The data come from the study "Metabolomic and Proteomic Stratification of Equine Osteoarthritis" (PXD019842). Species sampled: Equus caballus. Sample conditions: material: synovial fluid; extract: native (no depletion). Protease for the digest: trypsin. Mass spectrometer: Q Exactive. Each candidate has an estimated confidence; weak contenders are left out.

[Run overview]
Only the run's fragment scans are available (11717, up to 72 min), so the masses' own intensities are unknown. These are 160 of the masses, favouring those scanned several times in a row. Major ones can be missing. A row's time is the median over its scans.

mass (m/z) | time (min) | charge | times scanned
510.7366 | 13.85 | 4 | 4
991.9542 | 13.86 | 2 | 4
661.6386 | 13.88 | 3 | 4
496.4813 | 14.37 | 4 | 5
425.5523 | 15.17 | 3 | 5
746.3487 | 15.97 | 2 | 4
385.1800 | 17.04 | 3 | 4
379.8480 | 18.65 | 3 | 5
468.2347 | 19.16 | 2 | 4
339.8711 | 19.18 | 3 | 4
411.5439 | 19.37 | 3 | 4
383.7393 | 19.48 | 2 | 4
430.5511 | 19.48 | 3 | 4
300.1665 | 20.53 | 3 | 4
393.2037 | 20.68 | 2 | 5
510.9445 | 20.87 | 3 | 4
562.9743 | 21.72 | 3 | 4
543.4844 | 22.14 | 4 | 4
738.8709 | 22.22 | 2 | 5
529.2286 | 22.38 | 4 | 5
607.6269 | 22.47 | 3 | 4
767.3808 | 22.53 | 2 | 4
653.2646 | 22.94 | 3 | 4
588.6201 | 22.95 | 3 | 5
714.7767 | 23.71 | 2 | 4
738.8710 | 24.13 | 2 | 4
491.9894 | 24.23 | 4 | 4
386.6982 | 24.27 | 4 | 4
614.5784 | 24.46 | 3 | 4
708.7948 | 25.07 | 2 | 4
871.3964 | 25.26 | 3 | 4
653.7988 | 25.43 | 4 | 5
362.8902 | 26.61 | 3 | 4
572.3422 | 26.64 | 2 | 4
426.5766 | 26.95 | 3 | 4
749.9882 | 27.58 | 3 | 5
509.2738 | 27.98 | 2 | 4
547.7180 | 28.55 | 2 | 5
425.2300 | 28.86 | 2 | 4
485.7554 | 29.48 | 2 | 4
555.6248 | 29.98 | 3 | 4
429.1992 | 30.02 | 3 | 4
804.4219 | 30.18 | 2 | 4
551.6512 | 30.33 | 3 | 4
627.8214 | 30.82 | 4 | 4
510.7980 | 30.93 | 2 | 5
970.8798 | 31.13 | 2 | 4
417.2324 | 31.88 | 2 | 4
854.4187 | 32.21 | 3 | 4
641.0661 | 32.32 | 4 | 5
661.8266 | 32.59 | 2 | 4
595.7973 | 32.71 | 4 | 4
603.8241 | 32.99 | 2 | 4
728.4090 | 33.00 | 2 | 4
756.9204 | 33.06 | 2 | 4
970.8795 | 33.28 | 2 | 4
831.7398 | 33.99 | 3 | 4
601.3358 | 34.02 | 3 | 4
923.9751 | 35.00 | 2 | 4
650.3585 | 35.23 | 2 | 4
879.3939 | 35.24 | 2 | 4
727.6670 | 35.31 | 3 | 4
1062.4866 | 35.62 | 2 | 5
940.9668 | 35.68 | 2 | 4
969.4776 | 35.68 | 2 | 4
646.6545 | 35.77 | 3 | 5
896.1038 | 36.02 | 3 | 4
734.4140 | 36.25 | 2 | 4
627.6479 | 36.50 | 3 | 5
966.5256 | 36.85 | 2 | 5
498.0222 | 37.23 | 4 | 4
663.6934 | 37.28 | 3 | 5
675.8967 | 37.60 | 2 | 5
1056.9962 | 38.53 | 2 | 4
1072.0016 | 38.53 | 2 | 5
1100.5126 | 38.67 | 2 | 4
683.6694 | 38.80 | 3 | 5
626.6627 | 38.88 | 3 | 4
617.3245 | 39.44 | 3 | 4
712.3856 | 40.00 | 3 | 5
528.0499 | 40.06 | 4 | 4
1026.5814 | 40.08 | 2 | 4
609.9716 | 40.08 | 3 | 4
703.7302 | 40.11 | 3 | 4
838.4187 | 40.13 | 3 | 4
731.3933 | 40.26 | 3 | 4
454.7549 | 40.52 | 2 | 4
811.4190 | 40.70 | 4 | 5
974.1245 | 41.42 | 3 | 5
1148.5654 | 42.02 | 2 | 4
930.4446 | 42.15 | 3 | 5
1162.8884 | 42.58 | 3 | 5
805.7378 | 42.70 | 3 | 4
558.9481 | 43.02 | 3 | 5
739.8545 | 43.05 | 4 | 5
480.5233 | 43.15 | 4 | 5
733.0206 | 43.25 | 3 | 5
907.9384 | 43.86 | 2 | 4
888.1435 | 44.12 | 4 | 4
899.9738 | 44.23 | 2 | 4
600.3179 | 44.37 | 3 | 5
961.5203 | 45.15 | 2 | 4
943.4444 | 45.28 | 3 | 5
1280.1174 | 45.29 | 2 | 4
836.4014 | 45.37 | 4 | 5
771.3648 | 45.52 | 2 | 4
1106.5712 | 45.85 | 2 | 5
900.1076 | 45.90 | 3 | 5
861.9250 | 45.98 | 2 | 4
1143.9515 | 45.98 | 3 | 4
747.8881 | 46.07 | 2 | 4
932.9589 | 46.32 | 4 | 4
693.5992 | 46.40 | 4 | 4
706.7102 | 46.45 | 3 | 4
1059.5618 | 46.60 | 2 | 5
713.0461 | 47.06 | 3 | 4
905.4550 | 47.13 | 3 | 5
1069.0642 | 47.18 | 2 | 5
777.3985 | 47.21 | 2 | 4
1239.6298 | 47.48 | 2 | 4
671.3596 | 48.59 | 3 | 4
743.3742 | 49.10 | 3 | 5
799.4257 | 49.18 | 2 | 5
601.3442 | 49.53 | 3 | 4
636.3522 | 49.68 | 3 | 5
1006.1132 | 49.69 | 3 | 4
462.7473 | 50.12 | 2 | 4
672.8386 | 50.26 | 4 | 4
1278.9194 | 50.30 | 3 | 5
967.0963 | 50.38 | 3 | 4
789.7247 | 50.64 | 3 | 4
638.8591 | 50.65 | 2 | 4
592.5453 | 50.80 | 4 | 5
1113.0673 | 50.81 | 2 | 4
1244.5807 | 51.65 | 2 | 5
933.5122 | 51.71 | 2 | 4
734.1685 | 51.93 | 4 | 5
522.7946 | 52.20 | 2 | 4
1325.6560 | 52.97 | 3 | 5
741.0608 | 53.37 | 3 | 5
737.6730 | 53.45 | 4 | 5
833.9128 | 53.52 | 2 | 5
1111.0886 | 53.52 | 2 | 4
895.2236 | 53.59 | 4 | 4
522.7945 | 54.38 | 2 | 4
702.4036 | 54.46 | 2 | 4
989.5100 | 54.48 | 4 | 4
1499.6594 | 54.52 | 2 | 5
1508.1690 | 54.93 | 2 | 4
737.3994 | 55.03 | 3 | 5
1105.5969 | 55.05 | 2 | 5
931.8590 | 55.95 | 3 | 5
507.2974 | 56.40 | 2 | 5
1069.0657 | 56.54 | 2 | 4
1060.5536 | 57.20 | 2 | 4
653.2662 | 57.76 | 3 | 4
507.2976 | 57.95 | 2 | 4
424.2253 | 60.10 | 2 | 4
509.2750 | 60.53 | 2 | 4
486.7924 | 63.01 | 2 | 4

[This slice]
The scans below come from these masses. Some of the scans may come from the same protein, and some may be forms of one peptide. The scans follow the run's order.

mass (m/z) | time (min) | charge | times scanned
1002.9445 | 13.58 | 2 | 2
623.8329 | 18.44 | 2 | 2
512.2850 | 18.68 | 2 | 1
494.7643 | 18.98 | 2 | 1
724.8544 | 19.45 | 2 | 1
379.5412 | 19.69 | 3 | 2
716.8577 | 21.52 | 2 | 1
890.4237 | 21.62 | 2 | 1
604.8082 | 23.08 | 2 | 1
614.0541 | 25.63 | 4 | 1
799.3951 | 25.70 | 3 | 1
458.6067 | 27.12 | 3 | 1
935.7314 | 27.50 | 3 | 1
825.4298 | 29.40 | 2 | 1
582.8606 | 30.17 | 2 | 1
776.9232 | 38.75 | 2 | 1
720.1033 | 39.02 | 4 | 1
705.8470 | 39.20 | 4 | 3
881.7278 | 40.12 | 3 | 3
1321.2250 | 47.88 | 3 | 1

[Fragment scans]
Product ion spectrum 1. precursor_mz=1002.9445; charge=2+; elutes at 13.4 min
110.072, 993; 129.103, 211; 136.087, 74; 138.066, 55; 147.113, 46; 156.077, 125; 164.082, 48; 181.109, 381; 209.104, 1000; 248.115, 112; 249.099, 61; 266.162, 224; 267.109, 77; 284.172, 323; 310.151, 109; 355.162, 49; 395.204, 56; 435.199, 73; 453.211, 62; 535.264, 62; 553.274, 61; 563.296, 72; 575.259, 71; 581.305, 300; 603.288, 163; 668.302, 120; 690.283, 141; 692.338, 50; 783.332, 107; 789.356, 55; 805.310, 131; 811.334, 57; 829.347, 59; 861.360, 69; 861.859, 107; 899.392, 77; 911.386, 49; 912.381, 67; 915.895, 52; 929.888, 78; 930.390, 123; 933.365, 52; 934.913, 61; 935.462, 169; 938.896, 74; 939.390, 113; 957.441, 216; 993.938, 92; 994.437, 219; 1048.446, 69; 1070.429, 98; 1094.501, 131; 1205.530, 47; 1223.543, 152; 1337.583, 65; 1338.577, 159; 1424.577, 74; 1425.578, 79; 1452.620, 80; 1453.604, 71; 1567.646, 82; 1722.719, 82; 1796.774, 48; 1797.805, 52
Peak identities:
110.072: H immonium
129.103: y(1)-H2O
147.113: y(1)
181.109: a(2)
209.104: b(2)
249.099: internal EH-H2O
266.162: y(2)-H2O
267.109: internal EH
284.172: y(2)
310.151: b(3)
355.162: internal PQE
395.204: y(3)-H2O
435.199: internal PAEH
535.264: b(5)-H2O
553.274: b(5)
563.296: y(5)-H2O
581.305: y(5)
668.302: b(6)
692.338: y(6)-H2O
861.360: b(15)²⁺
861.859: b(15)²⁺ iso1
929.888: b(16)²⁺
930.390: b(16)²⁺ iso1
933.365: b(8)
935.462: y(8)
993.938: precursor-H2O²⁺
994.437: precursor-NH3²⁺
1070.429: b(9)
1205.530: y(10)-H2O
1223.543: y(10)
1337.583: y(11)
1424.577: b(12)
1425.578: b(12) iso1
1452.620: y(12)
1567.646: y(13)
1796.774: y(15)
Rank 1: HATKDDNEHPQEPAEHK with a sodium ion in place of a proton (+21.982 Da) (unlocalised)
Assignment confidence: 0.90
Competing matches: n/a
Protein: Serpin family A member 1 (SERPINA1, A0A5F5PRE7)

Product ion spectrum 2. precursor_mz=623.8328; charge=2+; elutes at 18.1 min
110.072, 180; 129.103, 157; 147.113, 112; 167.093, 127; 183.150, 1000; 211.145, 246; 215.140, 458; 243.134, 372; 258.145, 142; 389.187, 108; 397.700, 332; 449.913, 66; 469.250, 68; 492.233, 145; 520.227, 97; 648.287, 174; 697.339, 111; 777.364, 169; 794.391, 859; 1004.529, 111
Peak identities:
110.072: H immonium
129.103: y(1)-H2O
147.113: y(1)
183.150: internal PI-CO
211.145: internal PI
215.140: a(2)
243.134: b(2)
258.145: y(2)-NH3
389.187: y(6)-NH3²⁺
397.700: y(6)²⁺
469.250: y(3)
520.227: internal PNNH(cam)
648.287: internal PNNH(cam)Q
697.339: y(5)
777.364: y(6)-NH3
794.391: y(6)
1004.529: y(8)
Rank 1: IEPIPNNH(cam)QK
Assignment confidence: 0.75
Competing matches: n/a
Protein: Immunoglobulin heavy constant mu (IGHM, A0A3Q2I9S7), if the peptide is right

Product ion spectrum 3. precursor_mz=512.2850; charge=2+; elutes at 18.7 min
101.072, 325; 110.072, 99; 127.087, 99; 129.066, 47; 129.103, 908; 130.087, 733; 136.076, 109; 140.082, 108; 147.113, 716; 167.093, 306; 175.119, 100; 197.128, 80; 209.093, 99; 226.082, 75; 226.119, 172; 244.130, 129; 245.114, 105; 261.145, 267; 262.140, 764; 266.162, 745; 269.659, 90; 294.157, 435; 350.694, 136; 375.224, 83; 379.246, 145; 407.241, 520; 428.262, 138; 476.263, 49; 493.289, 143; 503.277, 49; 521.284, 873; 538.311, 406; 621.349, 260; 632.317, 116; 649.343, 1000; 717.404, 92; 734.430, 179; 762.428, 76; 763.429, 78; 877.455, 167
Peak identities:
101.072: Q immonium
110.072: H immonium
129.103: y(1)-H2O
130.087: y(1)-NH3
147.113: y(1)
167.093: a(1)
244.130: y(2)-H2O
245.114: y(2)-NH3
261.145: b(4)²⁺
262.140: y(2)
266.162: a(2)
294.157: b(2)
375.224: y(3)
379.246: a(3)
407.241: b(3)
493.289: a(4)
521.284: b(4)
621.349: a(5)
632.317: b(5)-NH3
649.343: b(5)
734.430: a(6)
762.428: b(6)
877.455: b(7)
Rank 1: (cam)-HVLNQIDK
Assignment confidence: 0.50
Competing matches: H(cam)VLNQIDK 0.25
Positional isomers that this scan does not fully resolve.
Protein: Alpha-2-HS-glycoprotein (AHSG, A0A5F5Q0V8), if the peptide is right

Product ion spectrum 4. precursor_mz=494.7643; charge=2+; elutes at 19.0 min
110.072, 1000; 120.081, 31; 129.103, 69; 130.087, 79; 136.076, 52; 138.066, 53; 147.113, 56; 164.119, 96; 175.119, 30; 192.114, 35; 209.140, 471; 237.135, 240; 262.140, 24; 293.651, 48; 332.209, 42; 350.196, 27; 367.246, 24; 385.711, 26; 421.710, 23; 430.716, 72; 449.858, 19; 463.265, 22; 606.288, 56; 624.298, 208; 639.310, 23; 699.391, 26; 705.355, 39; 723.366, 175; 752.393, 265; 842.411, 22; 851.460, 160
Peak identities:
110.072: H immonium
129.103: y(1)-H2O
130.087: y(1)-NH3
147.113: y(1)
209.140: a(2)
237.135: b(2)
332.209: b(3)-H2O
421.710: b(7)²⁺
639.310: y(5)
752.393: y(6)
842.411: b(7)
851.460: y(7)
Rank 1: HVLNQIDK with a sodium ion in place of a proton (+21.982 Da) (unlocalised)
Assignment confidence: 0.90
Competing matches: n/a
Protein: Alpha-2-HS-glycoprotein (AHSG, A0A5F5Q0V8)

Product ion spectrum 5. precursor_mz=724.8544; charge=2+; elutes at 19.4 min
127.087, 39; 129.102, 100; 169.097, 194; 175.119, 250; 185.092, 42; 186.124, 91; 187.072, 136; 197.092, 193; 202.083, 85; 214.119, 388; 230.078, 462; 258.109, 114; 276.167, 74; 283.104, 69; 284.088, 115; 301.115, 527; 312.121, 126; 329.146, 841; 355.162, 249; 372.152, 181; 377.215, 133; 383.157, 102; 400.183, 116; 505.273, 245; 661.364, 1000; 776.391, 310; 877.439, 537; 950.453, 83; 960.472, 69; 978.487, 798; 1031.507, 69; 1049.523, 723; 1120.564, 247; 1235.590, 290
Peak identities:
175.119: y(1)
186.124: a(2)
187.072: internal DA
197.092: b(2)-NH3
202.083: internal ND-CO
214.119: b(2)
230.078: internal ND
258.109: internal DAA
276.167: y(2)
301.115: internal NDA
312.121: b(3)-NH3
329.146: b(3)
372.152: internal NDAA
377.215: y(3)
383.157: b(4)-NH3
400.183: b(4)
505.273: y(4)
661.364: y(6)
776.391: y(7)
877.439: y(8)
960.472: y(9)-H2O
978.487: y(9)
1031.507: y(10)-H2O
1049.523: y(10)
1120.564: y(11)
1235.590: y(12)
Rank 1: VNDAATTDGVQTTR
Assignment confidence: 0.75
Competing matches: n/a

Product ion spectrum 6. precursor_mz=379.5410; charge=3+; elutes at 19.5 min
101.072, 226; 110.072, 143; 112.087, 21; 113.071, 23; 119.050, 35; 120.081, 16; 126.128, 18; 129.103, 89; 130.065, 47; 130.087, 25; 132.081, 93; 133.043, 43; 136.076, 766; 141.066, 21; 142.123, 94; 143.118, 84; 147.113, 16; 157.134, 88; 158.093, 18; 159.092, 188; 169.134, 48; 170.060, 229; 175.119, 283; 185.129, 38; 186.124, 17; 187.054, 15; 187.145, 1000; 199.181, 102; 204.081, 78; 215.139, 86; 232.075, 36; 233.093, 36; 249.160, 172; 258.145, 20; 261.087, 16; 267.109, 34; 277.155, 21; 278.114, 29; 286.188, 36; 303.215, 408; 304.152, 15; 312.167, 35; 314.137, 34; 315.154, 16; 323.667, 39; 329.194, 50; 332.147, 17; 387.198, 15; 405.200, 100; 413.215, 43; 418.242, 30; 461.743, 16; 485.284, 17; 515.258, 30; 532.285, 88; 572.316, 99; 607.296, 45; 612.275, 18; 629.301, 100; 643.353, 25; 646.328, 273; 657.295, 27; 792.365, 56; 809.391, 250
Peak identities:
112.087: R-NH3 immonium
136.076: Y immonium
158.093: y(1)-NH3
175.119: y(1)
187.145: a(2)
215.139: b(2)
249.160: internal IY-CO
277.155: internal IY
278.114: internal YN
286.188: y(2)-NH3
303.215: y(2)
315.154: y(5)-NH3²⁺
323.667: y(5)²⁺
405.200: y(6)²⁺
418.242: y(3)
461.743: y(7)²⁺
515.258: y(4)-NH3
532.285: y(4)
629.301: y(5)-NH3
646.328: y(5)
792.365: y(6)-NH3
809.391: y(6)
Rank 1: TLIYNNN(deam)KR
Assignment confidence: 0.99
Competing matches: n/a
Protein: a variant or close relative of Immmunoglobulin lambda light chain variable region (IGL, A0A0A1E981)

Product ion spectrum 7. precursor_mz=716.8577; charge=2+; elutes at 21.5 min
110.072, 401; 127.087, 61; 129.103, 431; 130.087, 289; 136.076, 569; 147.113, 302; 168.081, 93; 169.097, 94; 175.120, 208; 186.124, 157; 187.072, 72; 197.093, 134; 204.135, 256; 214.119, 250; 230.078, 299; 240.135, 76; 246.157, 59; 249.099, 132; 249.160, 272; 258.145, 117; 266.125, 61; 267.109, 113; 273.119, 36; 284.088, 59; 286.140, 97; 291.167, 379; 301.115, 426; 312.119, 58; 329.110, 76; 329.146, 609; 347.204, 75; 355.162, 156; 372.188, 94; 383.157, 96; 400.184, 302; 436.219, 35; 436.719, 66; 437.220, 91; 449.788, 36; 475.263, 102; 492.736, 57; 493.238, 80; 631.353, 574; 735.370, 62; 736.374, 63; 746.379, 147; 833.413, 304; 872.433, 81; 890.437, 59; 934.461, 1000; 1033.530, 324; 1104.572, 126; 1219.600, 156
Peak identities:
186.124: a(2)
197.093: b(2)-NH3
214.119: b(2)
286.140: internal DAV
301.115: internal NDA
312.119: b(3)-NH3
329.146: b(3)
372.188: a(4)
383.157: b(4)-NH3
400.184: b(4)
493.238: b(9)²⁺
833.413: y(7)
934.461: y(8)
1033.530: y(9)
1104.572: y(10)
1219.600: y(11)
Rank 1: VNDAVTNDRVQTT
Assignment confidence: 0.99
Competing matches: n/a
Protein: Immmunoglobulin lambda light chain variable region (IGL, A0A0A1E3X3)

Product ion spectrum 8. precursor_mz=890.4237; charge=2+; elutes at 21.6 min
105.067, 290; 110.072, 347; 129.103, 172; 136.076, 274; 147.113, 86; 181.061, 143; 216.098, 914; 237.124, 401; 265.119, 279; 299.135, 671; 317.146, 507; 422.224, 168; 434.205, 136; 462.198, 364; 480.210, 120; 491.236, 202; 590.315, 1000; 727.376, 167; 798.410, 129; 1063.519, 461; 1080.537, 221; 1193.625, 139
Peak identities: -
Rank 1: none found

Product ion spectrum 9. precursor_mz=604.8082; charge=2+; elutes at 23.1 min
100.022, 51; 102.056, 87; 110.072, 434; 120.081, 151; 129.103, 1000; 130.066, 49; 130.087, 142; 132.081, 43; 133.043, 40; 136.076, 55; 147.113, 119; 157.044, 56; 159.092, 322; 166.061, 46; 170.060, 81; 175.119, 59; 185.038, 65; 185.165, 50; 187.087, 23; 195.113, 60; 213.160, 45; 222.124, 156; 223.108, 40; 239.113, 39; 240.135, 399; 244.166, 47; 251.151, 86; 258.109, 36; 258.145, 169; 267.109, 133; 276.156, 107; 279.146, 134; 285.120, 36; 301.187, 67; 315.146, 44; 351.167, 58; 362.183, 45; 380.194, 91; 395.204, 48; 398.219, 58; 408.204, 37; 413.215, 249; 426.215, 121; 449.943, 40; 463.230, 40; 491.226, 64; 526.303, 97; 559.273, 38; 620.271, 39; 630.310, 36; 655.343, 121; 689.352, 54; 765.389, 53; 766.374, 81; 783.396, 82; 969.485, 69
Peak identities:
102.056: E immonium
110.072: H immonium
129.103: y(1)-H2O
130.087: y(1)-NH3
147.113: y(1)
159.092: W immonium
222.124: b(2)-H2O
223.108: b(2)-NH3
239.113: internal HE-CO
240.135: b(2)
251.151: internal LH
258.109: internal QE
258.145: y(2)-H2O
267.109: internal HE
276.156: y(2)
315.146: internal WQ
362.183: internal ELH-H2O
380.194: internal ELH
395.204: y(3)-H2O
398.219: a(3)
408.204: b(3)-H2O
413.215: y(3)
426.215: b(3)
526.303: y(4)
655.343: y(5)
765.389: y(6)-H2O
766.374: y(6)-NH3
783.396: y(6)
969.485: y(7)
Rank 1: (pyro)-QKWQELHEK
Assignment confidence: 0.99
Competing matches: n/a
Protein: Apolipoprotein A-I (APOA1, A0A9L0RR06)

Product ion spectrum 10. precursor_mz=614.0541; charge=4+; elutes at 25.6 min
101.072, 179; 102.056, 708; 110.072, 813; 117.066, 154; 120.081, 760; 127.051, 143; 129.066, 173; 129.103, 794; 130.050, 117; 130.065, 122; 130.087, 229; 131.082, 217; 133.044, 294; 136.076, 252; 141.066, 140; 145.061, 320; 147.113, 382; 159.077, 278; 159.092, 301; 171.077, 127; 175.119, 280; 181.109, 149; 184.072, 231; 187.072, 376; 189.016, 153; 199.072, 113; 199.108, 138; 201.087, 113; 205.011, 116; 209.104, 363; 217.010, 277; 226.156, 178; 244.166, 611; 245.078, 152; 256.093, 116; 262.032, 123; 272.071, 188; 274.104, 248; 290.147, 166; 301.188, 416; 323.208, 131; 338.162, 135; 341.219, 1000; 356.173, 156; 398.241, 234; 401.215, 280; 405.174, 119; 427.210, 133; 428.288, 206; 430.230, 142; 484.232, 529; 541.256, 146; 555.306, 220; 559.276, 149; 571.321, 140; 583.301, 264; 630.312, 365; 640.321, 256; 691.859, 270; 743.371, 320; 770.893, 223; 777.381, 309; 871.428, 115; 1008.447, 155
Peak identities:
102.056: E immonium
110.072: H immonium
120.081: F immonium
129.103: y(1)-H2O
130.087: y(1)-NH3
147.113: y(1)
181.109: a(2)
209.104: b(2)
226.156: y(2)-H2O
244.166: y(2)
256.093: internal SGE-H2O
274.104: internal SGE
323.208: y(3)-H2O
338.162: b(3)-H2O
341.219: y(3)
356.173: b(3)
427.210: b(4)
484.232: b(5)
555.306: y(9)²⁺
583.301: b(6)
640.321: b(7)
691.859: y(12)²⁺
770.893: y(14)²⁺
Rank 1: HAFAGVGSGESASGEAFH(cam)VEKPPK
Assignment confidence: 0.40
Competing matches: HAFAGVGSGESASGEAFHVEK(cam)PPK 0.15; HAFAGVGSGESASGEAFHVE(cam)KPPK 0.10
Positional isomers that this scan does not fully resolve.
Protein: Alpha-2-HS-glycoprotein (AHSG, A0A5F5Q0V8), if the peptide is right

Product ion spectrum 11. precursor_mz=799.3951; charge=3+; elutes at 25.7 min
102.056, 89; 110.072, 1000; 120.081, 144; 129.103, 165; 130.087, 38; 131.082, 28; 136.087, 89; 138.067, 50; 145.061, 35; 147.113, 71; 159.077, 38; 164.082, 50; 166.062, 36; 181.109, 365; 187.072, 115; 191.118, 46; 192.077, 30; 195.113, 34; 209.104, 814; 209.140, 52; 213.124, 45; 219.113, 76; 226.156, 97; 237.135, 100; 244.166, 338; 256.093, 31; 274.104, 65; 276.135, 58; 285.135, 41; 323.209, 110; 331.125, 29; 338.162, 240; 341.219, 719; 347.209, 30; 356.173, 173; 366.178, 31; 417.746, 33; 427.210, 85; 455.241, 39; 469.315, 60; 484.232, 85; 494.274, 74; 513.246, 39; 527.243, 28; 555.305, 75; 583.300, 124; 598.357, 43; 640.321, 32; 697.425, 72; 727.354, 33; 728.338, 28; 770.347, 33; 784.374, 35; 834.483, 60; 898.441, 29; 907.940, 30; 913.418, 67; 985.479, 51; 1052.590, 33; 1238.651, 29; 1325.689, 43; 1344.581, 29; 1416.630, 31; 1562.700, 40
Peak identities:
102.056: E immonium
110.072: H immonium
120.081: F immonium
129.103: y(1)-H2O
130.087: y(1)-NH3
131.082: internal SA-CO
145.061: internal GS
147.113: y(1)
159.077: internal SA
181.109: a(2)
187.072: internal GE
191.118: internal AF-CO
195.113: internal PP
209.104: b(2)
209.140: internal HV-CO
219.113: internal AF
226.156: y(2)-H2O
237.135: internal HV
244.166: y(2)
256.093: internal SGE-H2O
274.104: internal SGE
276.135: internal FAG
285.135: internal FH
323.209: y(3)-H2O
331.125: internal GSGE
338.162: b(3)-H2O
341.219: y(3)
356.173: b(3)
366.178: internal HVE
417.746: y(7)²⁺
427.210: b(4)
455.241: internal AFHV
469.315: y(4)
484.232: b(5)
494.274: internal HVEK
513.246: internal FHVE
527.243: b(12)-H2O²⁺
555.305: a(6)
583.300: b(6)
598.357: y(5)
640.321: b(7)
697.425: y(6)
727.354: b(8)
784.374: b(9)
834.483: y(7)
898.441: y(18)-H2O²⁺
913.418: b(10)
985.479: y(20)²⁺
1052.590: y(9)
1238.651: y(11)
1325.689: y(12)
1344.581: b(15)
1562.700: b(17)
Rank 1: HAFAGVGSGESASGEAFHVEKPPK
Assignment confidence: 0.99
Competing matches: n/a
Protein: Alpha-2-HS-glycoprotein (AHSG, A0A5F5Q0V8)

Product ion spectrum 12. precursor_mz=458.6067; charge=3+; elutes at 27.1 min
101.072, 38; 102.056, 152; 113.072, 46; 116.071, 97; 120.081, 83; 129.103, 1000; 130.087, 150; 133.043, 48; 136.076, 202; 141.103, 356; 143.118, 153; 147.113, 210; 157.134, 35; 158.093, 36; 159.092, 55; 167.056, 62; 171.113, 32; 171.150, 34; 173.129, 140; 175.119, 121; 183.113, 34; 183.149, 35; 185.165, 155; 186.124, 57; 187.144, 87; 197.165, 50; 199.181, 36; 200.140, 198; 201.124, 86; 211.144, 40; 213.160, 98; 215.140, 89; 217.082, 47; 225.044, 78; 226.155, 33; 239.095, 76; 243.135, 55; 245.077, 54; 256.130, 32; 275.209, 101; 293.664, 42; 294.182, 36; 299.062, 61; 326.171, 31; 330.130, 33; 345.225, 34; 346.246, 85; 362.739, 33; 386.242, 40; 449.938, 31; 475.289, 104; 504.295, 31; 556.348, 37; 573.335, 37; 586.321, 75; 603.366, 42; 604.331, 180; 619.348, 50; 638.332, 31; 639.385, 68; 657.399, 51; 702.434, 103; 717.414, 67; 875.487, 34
Peak identities:
102.056: E immonium
129.103: y(1)-H2O
130.087: y(1)-NH3
147.113: y(1)
186.124: b(1)
256.130: b(2)-NH3
275.209: y(2)
293.664: y(5)-H2O²⁺
330.130: internal EEA
346.246: y(3)
386.242: b(3)
475.289: y(4)
556.348: b(5)
586.321: y(5)-H2O
604.331: y(5)
639.385: b(6)-H2O
657.399: b(6)
717.414: y(6)
875.487: y(8)
Rank 1: (cam)-KSLLGTLEEAKK
Assignment confidence: 0.60
Competing matches: K(cam)SLLGTLEEAKK 0.30
Positional isomers that this scan does not fully resolve.
Protein: Clusterin (CLU, Q29482)

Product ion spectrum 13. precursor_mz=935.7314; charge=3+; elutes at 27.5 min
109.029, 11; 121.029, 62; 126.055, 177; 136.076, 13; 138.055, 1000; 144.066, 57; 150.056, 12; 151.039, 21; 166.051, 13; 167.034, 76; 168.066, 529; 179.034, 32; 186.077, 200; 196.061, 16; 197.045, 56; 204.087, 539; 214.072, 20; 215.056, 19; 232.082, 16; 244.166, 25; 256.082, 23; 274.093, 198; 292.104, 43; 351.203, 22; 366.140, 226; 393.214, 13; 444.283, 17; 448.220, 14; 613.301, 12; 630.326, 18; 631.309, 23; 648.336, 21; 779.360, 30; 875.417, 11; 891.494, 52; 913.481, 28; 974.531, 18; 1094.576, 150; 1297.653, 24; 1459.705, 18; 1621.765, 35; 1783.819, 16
Peak identities:
136.076: Y immonium
138.055: HexNAc fragment
144.066: HexNAc fragment
168.066: HexNAc-2H2O
186.077: HexNAc-H2O
204.087: HexNAc
244.166: y(2)
274.093: NeuAc-H2O
292.104: NeuAc
366.140: HexHexNAc
444.283: y(4)
448.220: b(4)
630.326: b(6)-H2O
631.309: b(6)-NH3
648.336: b(6)
891.494: Y0
1094.576: Y1
1297.653: Y2
1459.705: Y3
1621.765: Y4
1783.819: Y5
Rank 1: YAN(HexNAc4Hex5NeuAc1)VSLPK
Assignment confidence: 0.90
Competing matches: n/a
Protein: Serpin family A member 1 (SERPINA1, A0A5F5PRE7)

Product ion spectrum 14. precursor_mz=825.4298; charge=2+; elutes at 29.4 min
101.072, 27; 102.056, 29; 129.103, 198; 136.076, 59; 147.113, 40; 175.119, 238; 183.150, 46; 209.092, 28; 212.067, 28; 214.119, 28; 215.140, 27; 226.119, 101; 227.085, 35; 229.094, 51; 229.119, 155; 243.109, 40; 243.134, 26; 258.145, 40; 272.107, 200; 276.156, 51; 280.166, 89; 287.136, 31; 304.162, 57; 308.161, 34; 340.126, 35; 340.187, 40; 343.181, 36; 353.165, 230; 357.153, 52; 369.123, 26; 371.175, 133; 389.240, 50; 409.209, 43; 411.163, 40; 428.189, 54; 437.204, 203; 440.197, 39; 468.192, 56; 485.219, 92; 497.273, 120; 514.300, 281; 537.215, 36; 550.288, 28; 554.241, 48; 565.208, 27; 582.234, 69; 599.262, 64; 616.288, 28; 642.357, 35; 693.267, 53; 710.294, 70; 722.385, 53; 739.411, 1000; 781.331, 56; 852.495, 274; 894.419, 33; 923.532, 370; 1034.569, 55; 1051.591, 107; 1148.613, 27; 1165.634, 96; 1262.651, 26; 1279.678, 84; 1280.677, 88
Peak identities:
101.072: Q immonium
102.056: E immonium
175.119: y(1)
214.119: internal VN
215.140: internal IE-CO
226.119: internal PQ
229.094: internal NN
243.109: internal NQ
243.134: internal IE
272.107: b(2)
287.136: y(2)-NH3
304.162: y(2)
340.187: internal PIE
343.181: a(3)
353.165: b(3)-H2O
357.153: internal NNQ
371.175: b(3)
428.189: internal NNQA
468.192: b(4)-NH3
485.219: b(4)
497.273: y(4)-NH3
514.300: y(4)
582.234: b(5)-NH3
599.262: b(5)
642.357: y(5)
710.294: b(6)-NH3
722.385: y(6)-NH3
739.411: y(6)
781.331: b(7)-NH3
852.495: y(7)
894.419: b(8)-NH3
923.532: y(8)
1034.569: y(9)-NH3
1051.591: y(9)
1148.613: y(10)-NH3
1165.634: y(10)
1262.651: y(11)-NH3
1279.678: y(11)
1280.677: y(11) iso1
Rank 1: C(pyrocam)KVNNQALPQPIER
Assignment confidence: 0.75
Competing matches: n/a
Protein: Immunoglobulin heavy constant mu (IGHM, A0A3Q2I9S7), if the peptide is right

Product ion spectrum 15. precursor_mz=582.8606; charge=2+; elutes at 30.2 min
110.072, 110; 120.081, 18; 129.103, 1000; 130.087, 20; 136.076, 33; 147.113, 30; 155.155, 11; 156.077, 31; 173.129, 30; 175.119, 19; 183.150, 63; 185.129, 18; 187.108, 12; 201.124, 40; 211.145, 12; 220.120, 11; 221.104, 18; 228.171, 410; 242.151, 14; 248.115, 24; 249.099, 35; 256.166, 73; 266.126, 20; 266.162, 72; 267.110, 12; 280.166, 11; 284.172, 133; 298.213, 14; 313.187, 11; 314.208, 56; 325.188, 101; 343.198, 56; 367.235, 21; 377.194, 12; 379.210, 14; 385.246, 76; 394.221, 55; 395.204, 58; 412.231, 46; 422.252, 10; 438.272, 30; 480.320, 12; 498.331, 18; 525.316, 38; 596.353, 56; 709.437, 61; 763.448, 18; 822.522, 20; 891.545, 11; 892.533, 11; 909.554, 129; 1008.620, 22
Peak identities: -
Rank 1: no reliable match

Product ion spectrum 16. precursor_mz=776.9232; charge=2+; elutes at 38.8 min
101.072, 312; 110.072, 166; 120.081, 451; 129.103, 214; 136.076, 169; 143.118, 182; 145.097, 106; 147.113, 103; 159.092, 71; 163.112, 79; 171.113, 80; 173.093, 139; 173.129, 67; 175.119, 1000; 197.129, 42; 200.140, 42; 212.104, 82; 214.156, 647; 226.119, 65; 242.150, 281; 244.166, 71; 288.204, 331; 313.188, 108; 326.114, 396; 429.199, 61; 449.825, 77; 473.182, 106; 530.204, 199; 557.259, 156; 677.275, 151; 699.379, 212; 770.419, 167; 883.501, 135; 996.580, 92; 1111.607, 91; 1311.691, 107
Peak identities:
101.072: a(1)
175.119: y(1)
214.156: a(2)
226.119: internal PQ
242.150: b(2)
288.204: y(2)
313.188: b(3)
429.199: internal LAED
557.259: b(5)
699.379: y(6)
770.419: y(7)
883.501: y(8)
996.580: y(9)
1111.607: y(10)
1311.691: y(12)
Rank 1: (cam)-ALAEDLLAPQADLR
Assignment confidence: 0.70
Competing matches: n/a
Protein: Leucine rich alpha-2-glycoprotein 1 (LRG1, A0A9L0T558), if the peptide is right

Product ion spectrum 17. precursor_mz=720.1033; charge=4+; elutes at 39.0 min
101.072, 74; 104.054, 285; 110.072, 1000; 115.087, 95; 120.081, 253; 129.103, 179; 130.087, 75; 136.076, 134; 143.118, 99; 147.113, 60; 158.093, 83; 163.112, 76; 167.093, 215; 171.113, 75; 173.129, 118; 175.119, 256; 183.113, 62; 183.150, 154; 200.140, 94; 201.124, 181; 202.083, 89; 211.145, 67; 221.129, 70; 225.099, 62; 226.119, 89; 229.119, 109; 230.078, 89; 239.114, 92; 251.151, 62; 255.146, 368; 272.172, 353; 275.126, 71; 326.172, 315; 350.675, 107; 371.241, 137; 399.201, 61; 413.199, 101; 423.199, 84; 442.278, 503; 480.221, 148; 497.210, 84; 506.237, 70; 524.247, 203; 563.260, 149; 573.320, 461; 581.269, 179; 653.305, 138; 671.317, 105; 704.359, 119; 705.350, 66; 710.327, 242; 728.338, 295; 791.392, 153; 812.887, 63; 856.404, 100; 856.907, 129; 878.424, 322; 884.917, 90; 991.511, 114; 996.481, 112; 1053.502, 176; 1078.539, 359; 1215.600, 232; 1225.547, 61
Peak identities: -
Rank 1: unidentified

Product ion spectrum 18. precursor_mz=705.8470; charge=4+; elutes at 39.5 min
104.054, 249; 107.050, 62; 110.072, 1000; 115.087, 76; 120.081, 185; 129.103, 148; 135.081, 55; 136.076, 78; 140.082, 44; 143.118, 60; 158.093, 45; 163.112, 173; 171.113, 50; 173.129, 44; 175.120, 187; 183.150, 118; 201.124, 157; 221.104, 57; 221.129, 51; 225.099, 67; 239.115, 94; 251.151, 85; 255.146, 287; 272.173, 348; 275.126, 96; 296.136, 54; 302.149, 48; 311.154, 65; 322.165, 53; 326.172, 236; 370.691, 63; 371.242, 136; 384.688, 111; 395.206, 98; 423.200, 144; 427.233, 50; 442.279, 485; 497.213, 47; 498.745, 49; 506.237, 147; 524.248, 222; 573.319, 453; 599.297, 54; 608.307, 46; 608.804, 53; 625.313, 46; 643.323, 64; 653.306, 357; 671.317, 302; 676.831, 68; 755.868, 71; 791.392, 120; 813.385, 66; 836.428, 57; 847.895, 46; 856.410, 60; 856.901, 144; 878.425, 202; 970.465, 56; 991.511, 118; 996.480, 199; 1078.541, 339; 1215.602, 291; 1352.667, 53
Peak identities:
104.054: M immonium
110.072: H immonium
120.081: F immonium
143.118: internal AV-CO
158.093: y(1)-NH3
171.113: internal AV
173.129: internal LS-CO
175.120: y(1)
201.124: internal LS
221.104: internal HT-H2O
225.099: internal HS
239.115: internal HT
251.151: internal IH
255.146: y(2)-NH3
272.173: y(2)
275.126: internal HH
296.136: internal SAH
326.172: internal PLD
371.242: y(3)
384.688: b(7)²⁺
395.206: a(4)
423.200: b(4)
442.279: y(4)
498.745: b(9)²⁺
506.237: b(5)-H2O
524.248: b(5)
573.319: y(5)
599.297: y(11)-H2O²⁺
608.307: y(11)²⁺
608.804: y(11)²⁺ iso1
643.323: a(6)
653.306: b(6)-H2O
671.317: b(6)
676.831: y(12)²⁺
755.868: y(14)²⁺
791.392: y(7)
847.895: y(16)-NH3²⁺
856.410: y(16)²⁺
878.425: y(8)
970.465: y(18)²⁺
991.511: y(9)
996.480: b(9)
1078.541: y(10)
1215.602: y(11)
1352.667: y(12)
Rank 1: GDIHTFPLDLSNSAHHSLSSMMAVPR
Assignment confidence: 0.99
Competing matches: n/a
Protein: Immunoglobulin heavy constant mu (IGHM, H9GZQ9)

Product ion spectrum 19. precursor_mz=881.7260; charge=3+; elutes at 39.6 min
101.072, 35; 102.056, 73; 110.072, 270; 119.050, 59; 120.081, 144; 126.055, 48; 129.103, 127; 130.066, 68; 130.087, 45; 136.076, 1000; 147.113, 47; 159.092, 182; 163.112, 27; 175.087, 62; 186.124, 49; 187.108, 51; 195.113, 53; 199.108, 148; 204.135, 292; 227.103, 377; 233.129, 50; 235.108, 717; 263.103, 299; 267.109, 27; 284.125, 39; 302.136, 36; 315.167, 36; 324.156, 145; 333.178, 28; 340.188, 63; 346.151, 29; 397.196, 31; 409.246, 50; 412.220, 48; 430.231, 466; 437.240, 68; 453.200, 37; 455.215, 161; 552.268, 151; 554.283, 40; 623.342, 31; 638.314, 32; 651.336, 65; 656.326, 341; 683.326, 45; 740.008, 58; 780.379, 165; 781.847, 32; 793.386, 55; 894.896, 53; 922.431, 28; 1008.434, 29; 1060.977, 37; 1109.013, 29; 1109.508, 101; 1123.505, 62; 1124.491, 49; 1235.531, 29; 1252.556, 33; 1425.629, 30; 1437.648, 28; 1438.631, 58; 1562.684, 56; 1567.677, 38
Peak identities:
101.072: Q immonium
102.056: E immonium
110.072: H immonium
120.081: F immonium
129.103: y(1)-H2O
130.087: y(1)-NH3
136.076: Y immonium
147.113: y(1)
159.092: W immonium
186.124: y(2)-H2O
187.108: y(2)-NH3
195.113: internal PP
199.108: internal PE-CO
204.135: y(2)
227.103: internal PE
235.108: a(2)
263.103: b(2)
267.109: internal EH
284.125: internal PEG
315.167: y(3)-H2O
324.156: internal PPE
333.178: y(3)
340.188: internal PEI
397.196: y(7)²⁺
412.220: y(4)-H2O
430.231: y(4)
437.240: internal PPEI
453.200: y(8)-NH3²⁺
455.215: internal PEID
552.268: internal PPEID
554.283: internal PEIDV
638.314: y(6)-H2O
651.336: internal PPEIDV
656.326: y(6)
683.326: internal PEIDVE
740.008: y(19)³⁺
793.386: y(7)
922.431: y(8)
1060.977: y(18)²⁺
1109.508: y(19)²⁺
1124.491: y(10)
1235.531: y(11)-NH3
1252.556: y(11)
1438.631: y(12)
1567.677: y(13)
Rank 1: DFYPPEIDVEWQSN(deam)EHPEPEGK
Assignment confidence: 0.80
Competing matches: DFYPPEIDVEWQ(deam)SNEHPEPEGK 0.15
Positional isomers that this scan does not fully resolve.
Protein: Immunoglobulin heavy constant mu (IGHM, H9GZQ9)

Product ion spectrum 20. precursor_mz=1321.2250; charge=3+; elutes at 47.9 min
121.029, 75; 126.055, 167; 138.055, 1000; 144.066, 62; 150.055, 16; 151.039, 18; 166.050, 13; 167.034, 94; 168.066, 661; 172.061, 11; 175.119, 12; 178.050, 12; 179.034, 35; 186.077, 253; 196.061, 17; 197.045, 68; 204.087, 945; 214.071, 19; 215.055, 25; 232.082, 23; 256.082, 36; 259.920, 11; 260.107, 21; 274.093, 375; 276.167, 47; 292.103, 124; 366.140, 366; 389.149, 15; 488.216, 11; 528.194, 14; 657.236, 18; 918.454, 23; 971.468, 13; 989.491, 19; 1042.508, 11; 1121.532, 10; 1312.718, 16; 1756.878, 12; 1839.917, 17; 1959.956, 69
Peak identities:
138.055: HexNAc fragment
144.066: HexNAc fragment
168.066: HexNAc-2H2O
175.119: y(1)
186.077: HexNAc-H2O
204.087: HexNAc
260.107: b(2)
274.093: NeuAc-H2O
276.167: y(2)
292.103: NeuAc
366.140: HexHexNAc
389.149: internal C(cam)LD
488.216: b(4)
528.194: Hex2HexNAc
657.236: HexHexNAcNeuAc
971.468: b(8)
1042.508: b(9)
1756.878: Y0
1959.956: Y1
Rank 1: VC(cam)LDC(cam)PLLAPLN(HexNAc4Hex5NeuAc2)DTR
Assignment confidence: 0.90
Competing matches: n/a
Protein: Alpha-2-HS-glycoprotein (AHSG, A0A5F5Q0V8)

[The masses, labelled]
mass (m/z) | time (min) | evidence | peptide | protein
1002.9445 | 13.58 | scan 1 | HATKDDNEHPQEPAEHK with a sodium ion in place of a proton (+21.982 Da) (unlocalised) | SERPINA1
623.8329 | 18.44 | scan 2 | IEPIPNNH(cam)QK (uncertain) | IGHM, if the peptide is right
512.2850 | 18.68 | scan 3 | (cam)-HVLNQIDK (only a guess) | AHSG, if the peptide is right
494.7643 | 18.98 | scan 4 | HVLNQIDK with a sodium ion in place of a proton (+21.982 Da) (unlocalised) | AHSG
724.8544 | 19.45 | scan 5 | VNDAATTDGVQTTR (uncertain) | -
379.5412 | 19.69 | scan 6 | TLIYNNN(deam)KR | a variant or close relative of IGL
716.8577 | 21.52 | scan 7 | VNDAVTNDRVQTT | IGL
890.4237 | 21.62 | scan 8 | unassigned | -
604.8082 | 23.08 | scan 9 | (pyro)-QKWQELHEK | APOA1
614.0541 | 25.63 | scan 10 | HAFAGVGSGESASGEAFH(cam)VEKPPK (only a guess) | AHSG, if the peptide is right
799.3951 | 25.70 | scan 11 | HAFAGVGSGESASGEAFHVEKPPK | AHSG
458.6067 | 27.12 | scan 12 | (cam)-KSLLGTLEEAKK (site uncertain) | CLU
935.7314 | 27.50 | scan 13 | YAN(HexNAc4Hex5NeuAc1)VSLPK | SERPINA1
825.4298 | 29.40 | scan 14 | C(pyrocam)KVNNQALPQPIER (uncertain) | IGHM, if the peptide is right
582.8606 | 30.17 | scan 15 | unassigned | -
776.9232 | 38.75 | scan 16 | (cam)-ALAEDLLAPQADLR (uncertain) | LRG1, if the peptide is right
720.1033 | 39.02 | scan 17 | unassigned | -
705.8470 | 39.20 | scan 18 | GDIHTFPLDLSNSAHHSLSSMMAVPR | IGHM
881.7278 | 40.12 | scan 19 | DFYPPEIDVEWQSN(deam)EHPEPEGK (site uncertain) | IGHM
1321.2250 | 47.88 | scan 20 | VC(cam)LDC(cam)PLLAPLN(HexNAc4Hex5NeuAc2)DTR | AHSG

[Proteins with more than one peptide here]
- Scans 1 and 13: 2 peptides of Serpin family A member 1 (SERPINA1, A0A5F5PRE7). These scans cover residues 36-52 and 310-317 of its 462 residues.
- Scans 4, 11 and 20: 3 peptides of Alpha-2-HS-glycoprotein (AHSG, A0A5F5Q0V8). These scans cover residues 58-65, 144-158 and 314-337 of its 363 residues. Scans 3 and 10 may belong here too.
- Scans 18 and 19: 2 peptides of Immunoglobulin heavy constant mu (IGHM, H9GZQ9). These scans cover residues 177-202 and 378-399 of its 525 residues.